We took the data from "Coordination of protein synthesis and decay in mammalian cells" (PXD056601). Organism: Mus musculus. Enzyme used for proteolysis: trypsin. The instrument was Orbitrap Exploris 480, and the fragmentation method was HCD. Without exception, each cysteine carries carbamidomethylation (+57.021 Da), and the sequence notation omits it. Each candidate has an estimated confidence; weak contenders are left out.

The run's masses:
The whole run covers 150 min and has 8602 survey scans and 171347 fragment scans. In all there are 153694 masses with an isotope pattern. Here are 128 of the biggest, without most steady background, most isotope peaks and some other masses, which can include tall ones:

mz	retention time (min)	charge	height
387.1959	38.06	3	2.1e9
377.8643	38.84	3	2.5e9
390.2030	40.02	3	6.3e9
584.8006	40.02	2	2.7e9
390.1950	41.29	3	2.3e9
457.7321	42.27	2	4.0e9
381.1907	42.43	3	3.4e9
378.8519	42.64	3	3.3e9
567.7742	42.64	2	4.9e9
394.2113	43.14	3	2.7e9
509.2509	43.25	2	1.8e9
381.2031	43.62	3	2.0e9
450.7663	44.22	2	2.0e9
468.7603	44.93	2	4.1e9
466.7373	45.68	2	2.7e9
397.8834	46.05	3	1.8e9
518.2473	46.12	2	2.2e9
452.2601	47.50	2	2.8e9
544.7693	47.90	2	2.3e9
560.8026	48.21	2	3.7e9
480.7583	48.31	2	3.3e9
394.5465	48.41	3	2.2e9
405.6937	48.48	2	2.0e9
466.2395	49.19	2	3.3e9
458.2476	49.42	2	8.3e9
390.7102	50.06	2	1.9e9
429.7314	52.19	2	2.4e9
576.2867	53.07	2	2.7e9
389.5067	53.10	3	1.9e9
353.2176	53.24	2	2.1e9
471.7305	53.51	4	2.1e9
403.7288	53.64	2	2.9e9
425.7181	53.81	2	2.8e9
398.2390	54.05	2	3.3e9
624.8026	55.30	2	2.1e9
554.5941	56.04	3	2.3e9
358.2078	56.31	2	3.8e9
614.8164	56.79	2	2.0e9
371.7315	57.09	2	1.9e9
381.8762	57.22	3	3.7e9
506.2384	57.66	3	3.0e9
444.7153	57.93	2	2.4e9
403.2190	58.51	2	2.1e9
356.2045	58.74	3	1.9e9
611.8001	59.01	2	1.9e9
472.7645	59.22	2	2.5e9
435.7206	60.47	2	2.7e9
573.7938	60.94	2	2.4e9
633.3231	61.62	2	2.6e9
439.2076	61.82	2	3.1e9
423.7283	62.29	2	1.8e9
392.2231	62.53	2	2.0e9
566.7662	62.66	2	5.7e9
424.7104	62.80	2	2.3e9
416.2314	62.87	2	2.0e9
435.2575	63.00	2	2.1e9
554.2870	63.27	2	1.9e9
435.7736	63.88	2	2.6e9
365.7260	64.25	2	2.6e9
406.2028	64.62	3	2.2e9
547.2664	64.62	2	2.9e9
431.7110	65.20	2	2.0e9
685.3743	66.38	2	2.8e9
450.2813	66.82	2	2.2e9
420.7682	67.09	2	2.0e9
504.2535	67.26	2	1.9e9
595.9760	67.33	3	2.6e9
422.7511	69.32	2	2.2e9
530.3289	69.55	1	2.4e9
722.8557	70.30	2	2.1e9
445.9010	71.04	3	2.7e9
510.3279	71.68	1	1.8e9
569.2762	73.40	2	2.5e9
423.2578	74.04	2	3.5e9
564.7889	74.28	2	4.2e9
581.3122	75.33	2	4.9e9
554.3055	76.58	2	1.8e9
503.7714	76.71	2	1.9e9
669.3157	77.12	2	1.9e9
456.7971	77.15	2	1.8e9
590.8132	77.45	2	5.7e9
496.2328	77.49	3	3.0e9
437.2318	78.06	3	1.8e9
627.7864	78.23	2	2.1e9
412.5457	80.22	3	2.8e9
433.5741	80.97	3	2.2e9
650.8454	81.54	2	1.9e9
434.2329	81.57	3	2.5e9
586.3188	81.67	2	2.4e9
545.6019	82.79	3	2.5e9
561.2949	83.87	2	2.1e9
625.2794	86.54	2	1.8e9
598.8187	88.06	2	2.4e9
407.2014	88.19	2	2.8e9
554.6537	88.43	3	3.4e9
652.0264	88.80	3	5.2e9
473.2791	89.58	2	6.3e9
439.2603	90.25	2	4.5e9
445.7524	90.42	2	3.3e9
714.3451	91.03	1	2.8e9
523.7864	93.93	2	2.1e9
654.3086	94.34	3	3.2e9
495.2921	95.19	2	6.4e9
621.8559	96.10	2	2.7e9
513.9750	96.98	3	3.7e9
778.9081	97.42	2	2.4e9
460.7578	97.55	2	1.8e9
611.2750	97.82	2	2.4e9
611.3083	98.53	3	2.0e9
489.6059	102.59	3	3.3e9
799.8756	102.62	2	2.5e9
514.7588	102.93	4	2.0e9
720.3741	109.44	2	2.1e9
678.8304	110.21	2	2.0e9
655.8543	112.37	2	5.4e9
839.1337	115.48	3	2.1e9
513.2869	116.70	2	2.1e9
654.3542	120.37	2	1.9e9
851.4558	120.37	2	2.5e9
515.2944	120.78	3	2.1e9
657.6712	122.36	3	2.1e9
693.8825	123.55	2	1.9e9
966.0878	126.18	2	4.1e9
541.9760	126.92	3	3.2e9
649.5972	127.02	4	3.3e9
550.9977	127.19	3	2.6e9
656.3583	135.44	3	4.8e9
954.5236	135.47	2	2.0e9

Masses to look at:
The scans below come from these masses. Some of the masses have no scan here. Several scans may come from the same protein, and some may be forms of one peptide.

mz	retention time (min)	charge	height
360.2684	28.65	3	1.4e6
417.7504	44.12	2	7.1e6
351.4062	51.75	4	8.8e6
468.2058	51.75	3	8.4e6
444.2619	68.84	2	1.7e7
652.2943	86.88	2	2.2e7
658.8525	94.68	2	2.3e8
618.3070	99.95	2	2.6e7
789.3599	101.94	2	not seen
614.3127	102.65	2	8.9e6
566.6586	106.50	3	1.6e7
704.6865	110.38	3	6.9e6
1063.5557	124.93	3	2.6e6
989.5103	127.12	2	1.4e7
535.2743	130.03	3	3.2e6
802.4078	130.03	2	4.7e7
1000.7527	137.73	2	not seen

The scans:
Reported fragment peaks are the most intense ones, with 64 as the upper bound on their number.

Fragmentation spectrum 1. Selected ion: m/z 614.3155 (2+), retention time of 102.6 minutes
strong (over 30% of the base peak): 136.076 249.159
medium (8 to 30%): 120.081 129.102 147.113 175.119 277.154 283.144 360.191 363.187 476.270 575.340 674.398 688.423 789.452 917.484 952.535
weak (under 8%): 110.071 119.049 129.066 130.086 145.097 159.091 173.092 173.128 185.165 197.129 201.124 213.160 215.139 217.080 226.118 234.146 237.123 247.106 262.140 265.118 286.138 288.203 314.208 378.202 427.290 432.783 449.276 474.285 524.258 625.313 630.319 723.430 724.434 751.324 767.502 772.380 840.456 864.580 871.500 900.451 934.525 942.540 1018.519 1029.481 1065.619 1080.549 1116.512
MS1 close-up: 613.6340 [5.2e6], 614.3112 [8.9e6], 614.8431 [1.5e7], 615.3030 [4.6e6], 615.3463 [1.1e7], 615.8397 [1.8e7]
Peaks accounted for:
y1+	175.12
y2+	288.20
y3+	474.29
y5+	674.40
y7+	917.48
y8+	1080.55
y7-NH3+	900.45
a2+	283.14
imm. F	120.08
imm. Y	136.08
imm. W	159.09
Best hit: FYQDSLWLR
Estimated confidence: high
Protein: Transmembrane protein 138 (Tmem138, Q9D6G5)
Likely interfering peptide: YLYTLVITDK (2+), giving y1+ 147.11, y2+ 262.14, b2+ 277.15, y3+ 363.19, y4+ 476.27, y5+ 575.34, y6+ 688.42, y8+ 952.54, y9+ 1065.62

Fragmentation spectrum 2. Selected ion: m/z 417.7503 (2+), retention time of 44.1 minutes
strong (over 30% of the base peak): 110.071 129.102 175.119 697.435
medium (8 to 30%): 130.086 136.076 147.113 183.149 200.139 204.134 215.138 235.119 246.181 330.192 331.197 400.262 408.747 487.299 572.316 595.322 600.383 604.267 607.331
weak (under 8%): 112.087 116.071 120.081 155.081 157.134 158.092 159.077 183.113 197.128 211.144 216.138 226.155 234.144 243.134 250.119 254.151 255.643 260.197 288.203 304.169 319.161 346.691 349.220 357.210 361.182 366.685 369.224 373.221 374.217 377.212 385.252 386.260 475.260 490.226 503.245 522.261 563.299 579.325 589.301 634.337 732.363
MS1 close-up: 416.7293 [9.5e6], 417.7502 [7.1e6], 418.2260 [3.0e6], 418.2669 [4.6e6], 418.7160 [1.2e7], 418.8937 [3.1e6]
Peaks accounted for:
y1+	175.12
y3+	374.22
y4+	487.30
y5+	600.38
y6+	697.44
y6++	349.22
b2+	235.12
y1-NH3+	158.09
b3-H2O+	330.19
b5-NH3+	572.32
p-H2O++	408.75
internal PL-CO	183.15
internal PL	211.14
imm. H	110.07
imm. R-NH3	112.09
Best hit: HPLLQAR
Estimated confidence: high
Protein: G1/S-specific cyclin-E1 (Ccne1, Q61457)

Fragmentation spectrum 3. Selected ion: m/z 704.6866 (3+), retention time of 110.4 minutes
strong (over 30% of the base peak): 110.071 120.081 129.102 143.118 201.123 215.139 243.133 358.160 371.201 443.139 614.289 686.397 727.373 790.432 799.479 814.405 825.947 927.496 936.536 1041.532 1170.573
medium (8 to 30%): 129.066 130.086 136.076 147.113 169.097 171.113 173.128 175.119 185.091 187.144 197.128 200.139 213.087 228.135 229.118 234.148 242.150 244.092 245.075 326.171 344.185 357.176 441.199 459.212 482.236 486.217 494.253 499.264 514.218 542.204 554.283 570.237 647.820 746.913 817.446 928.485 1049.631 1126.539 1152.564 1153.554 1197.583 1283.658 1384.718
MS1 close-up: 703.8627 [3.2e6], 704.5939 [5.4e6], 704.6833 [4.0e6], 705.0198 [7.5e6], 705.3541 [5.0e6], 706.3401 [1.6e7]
Peaks accounted for:
y1+	147.11
y2+	234.15
y3+	371.20
y4+	499.26
y5+	614.29
y6+	727.37
y7+	814.41
y8+	927.50
y9+	1041.53
y10+	1170.57
y11+	1283.66
y12+	1384.72
b2+	129.07
b3+	242.15
b5+	486.22
y1-H2O+	129.10
y1-NH3+	130.09
y4-NH3+	482.24
y10-H2O+	1152.56
y10-NH3+	1153.55
internal LEN	357.18
internal IED	358.16
imm. H	110.07
Best hit: AGIEDIETLENLSLDQHSK
Estimated confidence: very high
Protein: PDZ domain-containing protein 8 (Pdzd8, B9EJ80)

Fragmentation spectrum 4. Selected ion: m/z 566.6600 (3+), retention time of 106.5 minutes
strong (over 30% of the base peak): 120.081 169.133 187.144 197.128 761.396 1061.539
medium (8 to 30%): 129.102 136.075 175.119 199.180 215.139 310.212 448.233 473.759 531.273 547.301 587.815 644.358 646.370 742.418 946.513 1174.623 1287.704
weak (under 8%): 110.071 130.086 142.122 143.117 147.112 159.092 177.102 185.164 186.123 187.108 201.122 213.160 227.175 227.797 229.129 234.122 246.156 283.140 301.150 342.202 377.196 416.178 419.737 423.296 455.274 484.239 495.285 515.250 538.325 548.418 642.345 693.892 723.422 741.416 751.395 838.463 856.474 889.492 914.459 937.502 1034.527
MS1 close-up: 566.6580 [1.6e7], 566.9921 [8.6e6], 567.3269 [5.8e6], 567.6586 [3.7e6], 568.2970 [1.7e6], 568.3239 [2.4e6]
Peaks accounted for:
y1+	175.12
y2+	246.16
y3+	377.20
y4+	448.23
y5+	547.30
y6+	646.37
y7+	761.40
y8+	889.49
y9+	946.51
y9++	473.76
y10+	1061.54
y10++	531.27
y11+	1174.62
y11++	587.82
y12+	1287.70
y12++	644.36
y13++	693.89
y14++	742.42
b2+	215.14
y2-NH3+	229.13
b2-H2O+	197.13
a2+	187.14
internal VI-CO	185.16
internal GK	186.12
internal IL-CO	199.18
internal VI	213.16
internal IL	227.18
internal DGK	301.15
internal IPV	310.21
internal ILD	342.20
internal DGKD	416.18
internal IPVI	423.30
internal PVILD	538.33
Best hit: TIPVILDGKDVVAMAR
Estimated confidence: very high
Protein: ATP-dependent RNA helicase DDX54 (Ddx54, Q8K4L0)

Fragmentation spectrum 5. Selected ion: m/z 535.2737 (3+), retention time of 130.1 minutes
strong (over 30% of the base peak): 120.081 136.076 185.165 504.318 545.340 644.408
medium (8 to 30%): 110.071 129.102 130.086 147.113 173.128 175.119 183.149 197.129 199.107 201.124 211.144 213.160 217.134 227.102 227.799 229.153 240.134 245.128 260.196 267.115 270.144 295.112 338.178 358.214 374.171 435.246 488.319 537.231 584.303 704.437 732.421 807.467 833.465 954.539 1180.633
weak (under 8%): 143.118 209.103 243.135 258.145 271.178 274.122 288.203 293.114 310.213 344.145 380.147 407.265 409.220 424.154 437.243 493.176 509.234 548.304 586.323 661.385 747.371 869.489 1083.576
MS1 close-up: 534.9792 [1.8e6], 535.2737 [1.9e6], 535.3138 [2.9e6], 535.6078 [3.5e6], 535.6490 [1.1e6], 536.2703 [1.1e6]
Peaks accounted for:
y1+	147.11
y2+	260.20
y3+	407.27
y4+	504.32
y6+	704.44
b2+	295.11
b3+	424.15
y1-H2O+	129.10
y1-NH3+	130.09
b4-H2O+	493.18
a2+	267.12
internal LPF	358.21
internal YES	380.15
imm. F	120.08
imm. Y	136.08
Best hit: MYESFIESLPFLK
Estimated confidence: very high
Protein: cAMP-dependent protein kinase type II-beta regulatory subunit (Prkar2b, P31324)
Likely interfering peptide: VLPIPEFYVGSILR (3+), giving y1+ 175.12, b2+ 213.16, y2+ 288.20, b3+ 310.21, y4+ 488.32, y5+ 545.34, y6+ 644.41, y7+ 807.47, y8+ 954.54, y9+ 1083.58, y10+ 1180.63

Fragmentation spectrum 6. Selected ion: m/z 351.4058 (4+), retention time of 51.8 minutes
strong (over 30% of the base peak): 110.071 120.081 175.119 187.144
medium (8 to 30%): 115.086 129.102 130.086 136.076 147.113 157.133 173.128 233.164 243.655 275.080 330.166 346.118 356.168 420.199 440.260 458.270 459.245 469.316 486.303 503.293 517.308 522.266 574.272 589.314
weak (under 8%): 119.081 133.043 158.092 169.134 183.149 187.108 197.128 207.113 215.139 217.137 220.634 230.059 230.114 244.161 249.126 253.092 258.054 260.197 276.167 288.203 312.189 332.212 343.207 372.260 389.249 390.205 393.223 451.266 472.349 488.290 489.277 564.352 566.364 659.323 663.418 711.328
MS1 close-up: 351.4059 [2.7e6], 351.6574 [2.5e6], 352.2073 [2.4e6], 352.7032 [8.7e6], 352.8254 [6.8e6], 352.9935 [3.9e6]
Peaks accounted for:
y1+	175.12
y3+	459.25
y4+	574.27
y5+	711.33
y5++	356.17
y7++	420.20
b2+	275.08
b3+	346.12
y1-NH3+	158.09
b2-NH3+	258.05
a1+	133.04
internal HD	253.09
imm. H	110.07
imm. F	120.08
Best hit: CNAAFGAHDFHR
Estimated confidence: very high
Protein: E3 ubiquitin-protein ligase BRE1B (Rnf40, Q3U319)

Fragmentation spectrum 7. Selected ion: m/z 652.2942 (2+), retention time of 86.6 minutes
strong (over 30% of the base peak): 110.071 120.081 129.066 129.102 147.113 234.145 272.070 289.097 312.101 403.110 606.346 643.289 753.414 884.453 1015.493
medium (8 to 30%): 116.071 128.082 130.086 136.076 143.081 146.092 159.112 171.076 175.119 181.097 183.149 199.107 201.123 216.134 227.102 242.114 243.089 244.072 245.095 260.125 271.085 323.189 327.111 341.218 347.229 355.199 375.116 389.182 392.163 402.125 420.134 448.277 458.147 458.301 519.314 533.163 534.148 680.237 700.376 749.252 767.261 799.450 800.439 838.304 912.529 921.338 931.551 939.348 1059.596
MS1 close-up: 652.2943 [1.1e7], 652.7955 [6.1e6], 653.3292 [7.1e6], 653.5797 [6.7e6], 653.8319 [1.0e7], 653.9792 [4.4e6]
Peaks accounted for:
y1+	147.11
y2+	234.15
y3+	347.23
y4+	448.28
y5+	519.31
y6+	606.35
y7+	753.41
y8+	884.45
y9+	1015.49
b2+	289.10
b3+	420.13
y1-H2O+	129.10
y1-NH3+	130.09
y2-H2O+	216.13
b2-H2O+	271.09
b2-NH3+	272.07
b3-H2O+	402.13
b3-NH3+	403.11
b4-H2O+	533.16
b4-NH3+	534.15
b5-H2O+	680.24
b6-H2O+	767.26
b7-H2O+	838.30
b8-H2O+	939.35
p-H2O++	643.29
internal LS	201.12
internal SAT-H2O	242.11
internal SAT	260.13
imm. F	120.08
Best hit: QCMMFSATLSK
Estimated confidence: very high
Protein: ATP-dependent RNA helicase DDX39A (Ddx39a, Q8VDW0)

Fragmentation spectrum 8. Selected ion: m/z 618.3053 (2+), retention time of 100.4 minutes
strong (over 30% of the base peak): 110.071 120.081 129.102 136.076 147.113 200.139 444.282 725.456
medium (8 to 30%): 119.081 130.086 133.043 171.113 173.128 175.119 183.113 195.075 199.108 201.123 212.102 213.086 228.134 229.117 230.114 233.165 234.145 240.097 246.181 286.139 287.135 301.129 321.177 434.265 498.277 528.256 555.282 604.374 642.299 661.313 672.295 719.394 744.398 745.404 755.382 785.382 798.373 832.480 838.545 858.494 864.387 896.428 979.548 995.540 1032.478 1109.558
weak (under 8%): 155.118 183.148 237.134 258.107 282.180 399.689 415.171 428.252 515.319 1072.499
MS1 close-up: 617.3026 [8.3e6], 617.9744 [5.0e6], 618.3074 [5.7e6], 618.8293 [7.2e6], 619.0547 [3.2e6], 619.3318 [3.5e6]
Peaks accounted for:
y1+	147.11
y2+	234.15
b6+	642.30
b7+	755.38
y1-H2O+	129.10
y1-NH3+	130.09
y8-NH3+	864.39
imm. C(cam)	133.04
Best hit: KEPGETLSCSK
Estimated confidence: low
Other possibilities: QEYTHKAGSSK, very low
The fragments do not clearly separate these candidates.
Protein: Mastermind like transcriptional coactivator 2 (Maml2, F6U238), if the peptide is right
Likely interfering peptide: NLYHNLCTSLFPTIHGNDEVK (4+), giving b2+ 228.13, y2+ 246.18, b4+ 528.26, y6+ 661.31, y7+ 798.37, y10+ 1109.56

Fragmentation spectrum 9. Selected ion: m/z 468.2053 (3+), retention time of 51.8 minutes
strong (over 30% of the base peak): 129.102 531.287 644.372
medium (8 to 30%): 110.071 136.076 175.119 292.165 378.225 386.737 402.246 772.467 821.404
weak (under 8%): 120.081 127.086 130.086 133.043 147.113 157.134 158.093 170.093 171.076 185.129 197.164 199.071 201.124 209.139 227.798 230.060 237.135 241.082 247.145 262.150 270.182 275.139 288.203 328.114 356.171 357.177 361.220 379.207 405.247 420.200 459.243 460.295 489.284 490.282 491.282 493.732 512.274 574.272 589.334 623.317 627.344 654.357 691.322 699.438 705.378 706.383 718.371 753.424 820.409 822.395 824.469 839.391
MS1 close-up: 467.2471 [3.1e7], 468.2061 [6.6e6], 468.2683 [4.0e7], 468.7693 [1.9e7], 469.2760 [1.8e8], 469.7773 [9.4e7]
The same neutral mass as scan 6, at another charge and at about the same time. Shared peaks include scan 6's y1+, y3+, y4+, y5++ and y7++.
Peaks accounted for:
y1+	175.12
y3+	459.24
y4+	574.27
y5++	356.17
y7+	839.39
y7++	420.20
y8++	493.73
y1-NH3+	158.09
a1+	133.04
imm. H	110.07
imm. F	120.08
Best hit: CNAAFGAHDFHR
Estimated confidence: high
Protein: E3 ubiquitin-protein ligase BRE1B (Rnf40, Q3U319)

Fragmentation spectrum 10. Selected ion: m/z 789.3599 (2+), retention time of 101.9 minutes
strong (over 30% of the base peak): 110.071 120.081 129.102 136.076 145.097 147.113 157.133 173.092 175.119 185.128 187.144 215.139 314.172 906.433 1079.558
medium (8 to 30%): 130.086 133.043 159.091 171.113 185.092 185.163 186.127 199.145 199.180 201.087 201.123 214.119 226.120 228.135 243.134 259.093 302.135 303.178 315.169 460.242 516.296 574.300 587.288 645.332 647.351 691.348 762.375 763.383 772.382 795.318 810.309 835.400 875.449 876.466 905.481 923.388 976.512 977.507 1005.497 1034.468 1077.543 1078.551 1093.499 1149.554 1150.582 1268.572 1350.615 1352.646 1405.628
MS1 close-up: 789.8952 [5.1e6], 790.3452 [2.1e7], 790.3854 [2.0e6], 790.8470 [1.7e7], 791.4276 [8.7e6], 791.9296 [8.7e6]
Peaks accounted for: nothing assigned
Best hit: not identified

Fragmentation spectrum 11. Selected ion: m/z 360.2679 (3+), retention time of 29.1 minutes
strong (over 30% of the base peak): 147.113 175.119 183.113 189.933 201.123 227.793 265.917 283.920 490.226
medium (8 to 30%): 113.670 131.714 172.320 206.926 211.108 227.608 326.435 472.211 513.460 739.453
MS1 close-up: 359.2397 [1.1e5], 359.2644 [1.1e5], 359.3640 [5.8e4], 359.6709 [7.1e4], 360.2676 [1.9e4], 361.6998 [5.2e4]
Peaks accounted for: nothing assigned
Best hit: unassigned

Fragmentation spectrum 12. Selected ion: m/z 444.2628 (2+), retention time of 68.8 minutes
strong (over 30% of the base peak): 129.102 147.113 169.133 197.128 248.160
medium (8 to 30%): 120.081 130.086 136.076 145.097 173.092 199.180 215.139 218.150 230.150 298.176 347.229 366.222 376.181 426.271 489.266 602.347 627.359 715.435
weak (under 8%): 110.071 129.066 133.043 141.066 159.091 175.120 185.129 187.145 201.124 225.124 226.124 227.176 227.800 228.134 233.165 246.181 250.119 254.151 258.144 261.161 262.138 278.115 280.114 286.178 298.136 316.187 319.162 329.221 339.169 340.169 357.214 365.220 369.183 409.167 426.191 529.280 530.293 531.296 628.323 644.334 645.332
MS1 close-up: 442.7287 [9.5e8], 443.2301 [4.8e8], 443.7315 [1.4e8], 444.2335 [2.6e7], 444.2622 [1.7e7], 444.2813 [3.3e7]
Peaks accounted for:
y1+	147.11
y2+	262.14
y3+	319.16
y4+	376.18
y5+	489.27
y6+	602.35
y7+	715.44
b2+	173.09
b3+	286.18
y1-H2O+	129.10
y1-NH3+	130.09
a2+	145.10
internal LGG	228.13
Best hit: TALILGGDK
Estimated confidence: very high
Protein: ATP-dependent RNA helicase DDX54 (Ddx54, Q8K4L0)

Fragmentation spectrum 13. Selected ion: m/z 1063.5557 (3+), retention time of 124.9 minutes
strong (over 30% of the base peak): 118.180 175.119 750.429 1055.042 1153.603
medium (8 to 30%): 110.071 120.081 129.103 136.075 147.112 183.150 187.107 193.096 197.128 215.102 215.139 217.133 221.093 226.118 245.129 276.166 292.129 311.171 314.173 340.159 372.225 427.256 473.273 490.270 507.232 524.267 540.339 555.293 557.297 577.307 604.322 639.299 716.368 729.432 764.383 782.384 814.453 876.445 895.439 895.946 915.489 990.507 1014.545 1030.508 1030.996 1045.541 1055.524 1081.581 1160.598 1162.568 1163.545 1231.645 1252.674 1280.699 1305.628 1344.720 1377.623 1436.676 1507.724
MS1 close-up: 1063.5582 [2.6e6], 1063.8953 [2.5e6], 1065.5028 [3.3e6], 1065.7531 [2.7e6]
Peaks accounted for:
y1+	147.11
y3+	372.23
y4+	473.27
y5+	604.32
y7+	814.45
y11+	1153.60
y11++	577.31
y12+	1252.67
y17++	876.45
b2+	215.10
y1-H2O+	129.10
y21-NH3++	1081.58
a2+	187.11
internal PAG	226.12
internal PVN	311.17
internal EAL	314.17
internal PAGN	340.16
internal PFPVN	555.29
imm. F	120.08
Best hit: DVSPFPVNPGSIVKDEALAVPAGNPLMTPQK
Estimated confidence: high
Protein: Dedicator of cytokinesis protein 9 (Dock9, Q8BIK4)

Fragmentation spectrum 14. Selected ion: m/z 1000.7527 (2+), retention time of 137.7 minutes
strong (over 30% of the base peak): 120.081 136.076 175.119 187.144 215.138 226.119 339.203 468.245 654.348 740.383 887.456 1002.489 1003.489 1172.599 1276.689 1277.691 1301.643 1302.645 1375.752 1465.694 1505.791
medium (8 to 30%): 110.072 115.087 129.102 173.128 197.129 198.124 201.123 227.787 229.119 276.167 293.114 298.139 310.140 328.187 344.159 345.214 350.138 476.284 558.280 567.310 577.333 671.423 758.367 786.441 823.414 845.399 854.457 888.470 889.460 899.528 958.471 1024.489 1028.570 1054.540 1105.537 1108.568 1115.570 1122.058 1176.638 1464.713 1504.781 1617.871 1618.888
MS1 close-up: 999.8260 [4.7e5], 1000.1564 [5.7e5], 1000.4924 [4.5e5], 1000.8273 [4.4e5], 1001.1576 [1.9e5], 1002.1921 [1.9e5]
Peaks accounted for: nothing assigned
Best hit: unidentified
Seems to contain ions of: GVPQIEVTFEIDVNGILR (2+), giving y1+ 175.12, y6+ 671.42, y7+ 786.44, y8+ 899.53, y9+ 1028.57, y11+ 1276.69, y12+ 1375.75

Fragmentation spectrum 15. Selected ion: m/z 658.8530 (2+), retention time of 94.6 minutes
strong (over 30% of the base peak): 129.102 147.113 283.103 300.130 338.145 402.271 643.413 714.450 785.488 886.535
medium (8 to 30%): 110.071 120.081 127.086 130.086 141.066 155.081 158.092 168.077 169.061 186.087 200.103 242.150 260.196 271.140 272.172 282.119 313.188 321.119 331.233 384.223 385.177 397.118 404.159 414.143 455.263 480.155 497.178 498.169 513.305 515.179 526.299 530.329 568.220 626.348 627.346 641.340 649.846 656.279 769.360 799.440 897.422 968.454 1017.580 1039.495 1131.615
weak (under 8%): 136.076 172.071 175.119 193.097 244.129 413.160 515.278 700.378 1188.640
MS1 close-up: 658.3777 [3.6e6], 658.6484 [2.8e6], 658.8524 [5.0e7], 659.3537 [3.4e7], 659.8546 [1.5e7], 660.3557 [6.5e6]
Peaks accounted for:
y1+	147.11
y2+	260.20
y3+	331.23
y4+	402.27
y5+	530.33
y6+	643.41
y7+	714.45
y8+	785.49
y9+	886.54
y10+	1017.58
y11+	1131.62
y12+	1188.64
b2+	186.09
b3+	300.13
y1-H2O+	129.10
y1-NH3+	130.09
y5-NH3+	513.31
b2-H2O+	168.08
b2-NH3+	169.06
b3-H2O+	282.12
b3-NH3+	283.10
b4-H2O+	413.16
b4-NH3+	414.14
b7-H2O+	656.28
b8-H2O+	769.36
b9-H2O+	897.42
b10-H2O+	968.45
b11-H2O+	1039.50
a2+	158.09
p-H2O++	649.85
internal GN	172.07
internal QA	200.10
internal LQ	242.15
internal TAA	244.13
internal QAA	271.14
internal ALQ	313.19
internal AALQ	384.22
internal GNMT	404.16
Best hit: QGNMTAALQAALK
Estimated confidence: very high
Protein: Actin-related protein 2/3 complex subunit 5 (Arpc5, Q9CPW4)

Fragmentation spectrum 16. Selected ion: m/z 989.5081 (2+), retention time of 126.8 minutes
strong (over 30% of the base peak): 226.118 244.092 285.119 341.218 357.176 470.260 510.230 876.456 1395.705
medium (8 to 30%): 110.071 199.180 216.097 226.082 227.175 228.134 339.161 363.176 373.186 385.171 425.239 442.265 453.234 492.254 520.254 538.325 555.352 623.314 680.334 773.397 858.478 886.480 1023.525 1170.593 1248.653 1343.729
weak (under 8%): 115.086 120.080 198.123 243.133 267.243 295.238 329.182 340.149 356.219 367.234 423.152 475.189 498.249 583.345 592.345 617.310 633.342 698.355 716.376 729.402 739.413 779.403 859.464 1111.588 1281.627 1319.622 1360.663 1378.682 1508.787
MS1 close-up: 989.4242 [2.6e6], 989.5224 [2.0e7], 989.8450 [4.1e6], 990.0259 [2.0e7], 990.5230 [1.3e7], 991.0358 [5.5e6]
Peaks accounted for: nothing assigned
Best hit: not identified

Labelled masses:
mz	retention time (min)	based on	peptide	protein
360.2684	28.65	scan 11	unlabelled	-
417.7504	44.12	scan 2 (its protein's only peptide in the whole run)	HPLLQAR	Ccne1 (rests on one peptide)
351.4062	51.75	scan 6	CNAAFGAHDFHR	Rnf40
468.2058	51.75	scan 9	CNAAFGAHDFHR	Rnf40
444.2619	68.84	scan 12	TALILGGDK	Ddx54
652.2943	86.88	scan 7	QCMMFSATLSK	Ddx39a
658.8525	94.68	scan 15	QGNMTAALQAALK	Arpc5
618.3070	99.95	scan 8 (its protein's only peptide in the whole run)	KEPGETLSCSK (uncertain)	Maml2, if the peptide is right (rests on one peptide)
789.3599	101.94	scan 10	unlabelled	-
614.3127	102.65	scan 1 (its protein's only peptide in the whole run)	FYQDSLWLR	Tmem138 (rests on one peptide)
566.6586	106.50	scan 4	TIPVILDGKDVVAMAR	Ddx54
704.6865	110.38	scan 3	AGIEDIETLENLSLDQHSK	Pdzd8
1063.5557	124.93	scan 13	DVSPFPVNPGSIVKDEALAVPAGNPLMTPQK	Dock9
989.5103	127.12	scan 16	unlabelled	-
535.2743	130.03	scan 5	MYESFIESLPFLK	Prkar2b
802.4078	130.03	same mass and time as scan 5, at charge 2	MYESFIESLPFLK	Prkar2b
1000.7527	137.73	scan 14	unlabelled	-

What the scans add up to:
- Scans 4 and 12: 2 peptides of ATP-dependent RNA helicase DDX54 (Ddx54, Q8K4L0). These scans cover residues 125-140 and 196-204 of its 874 residues.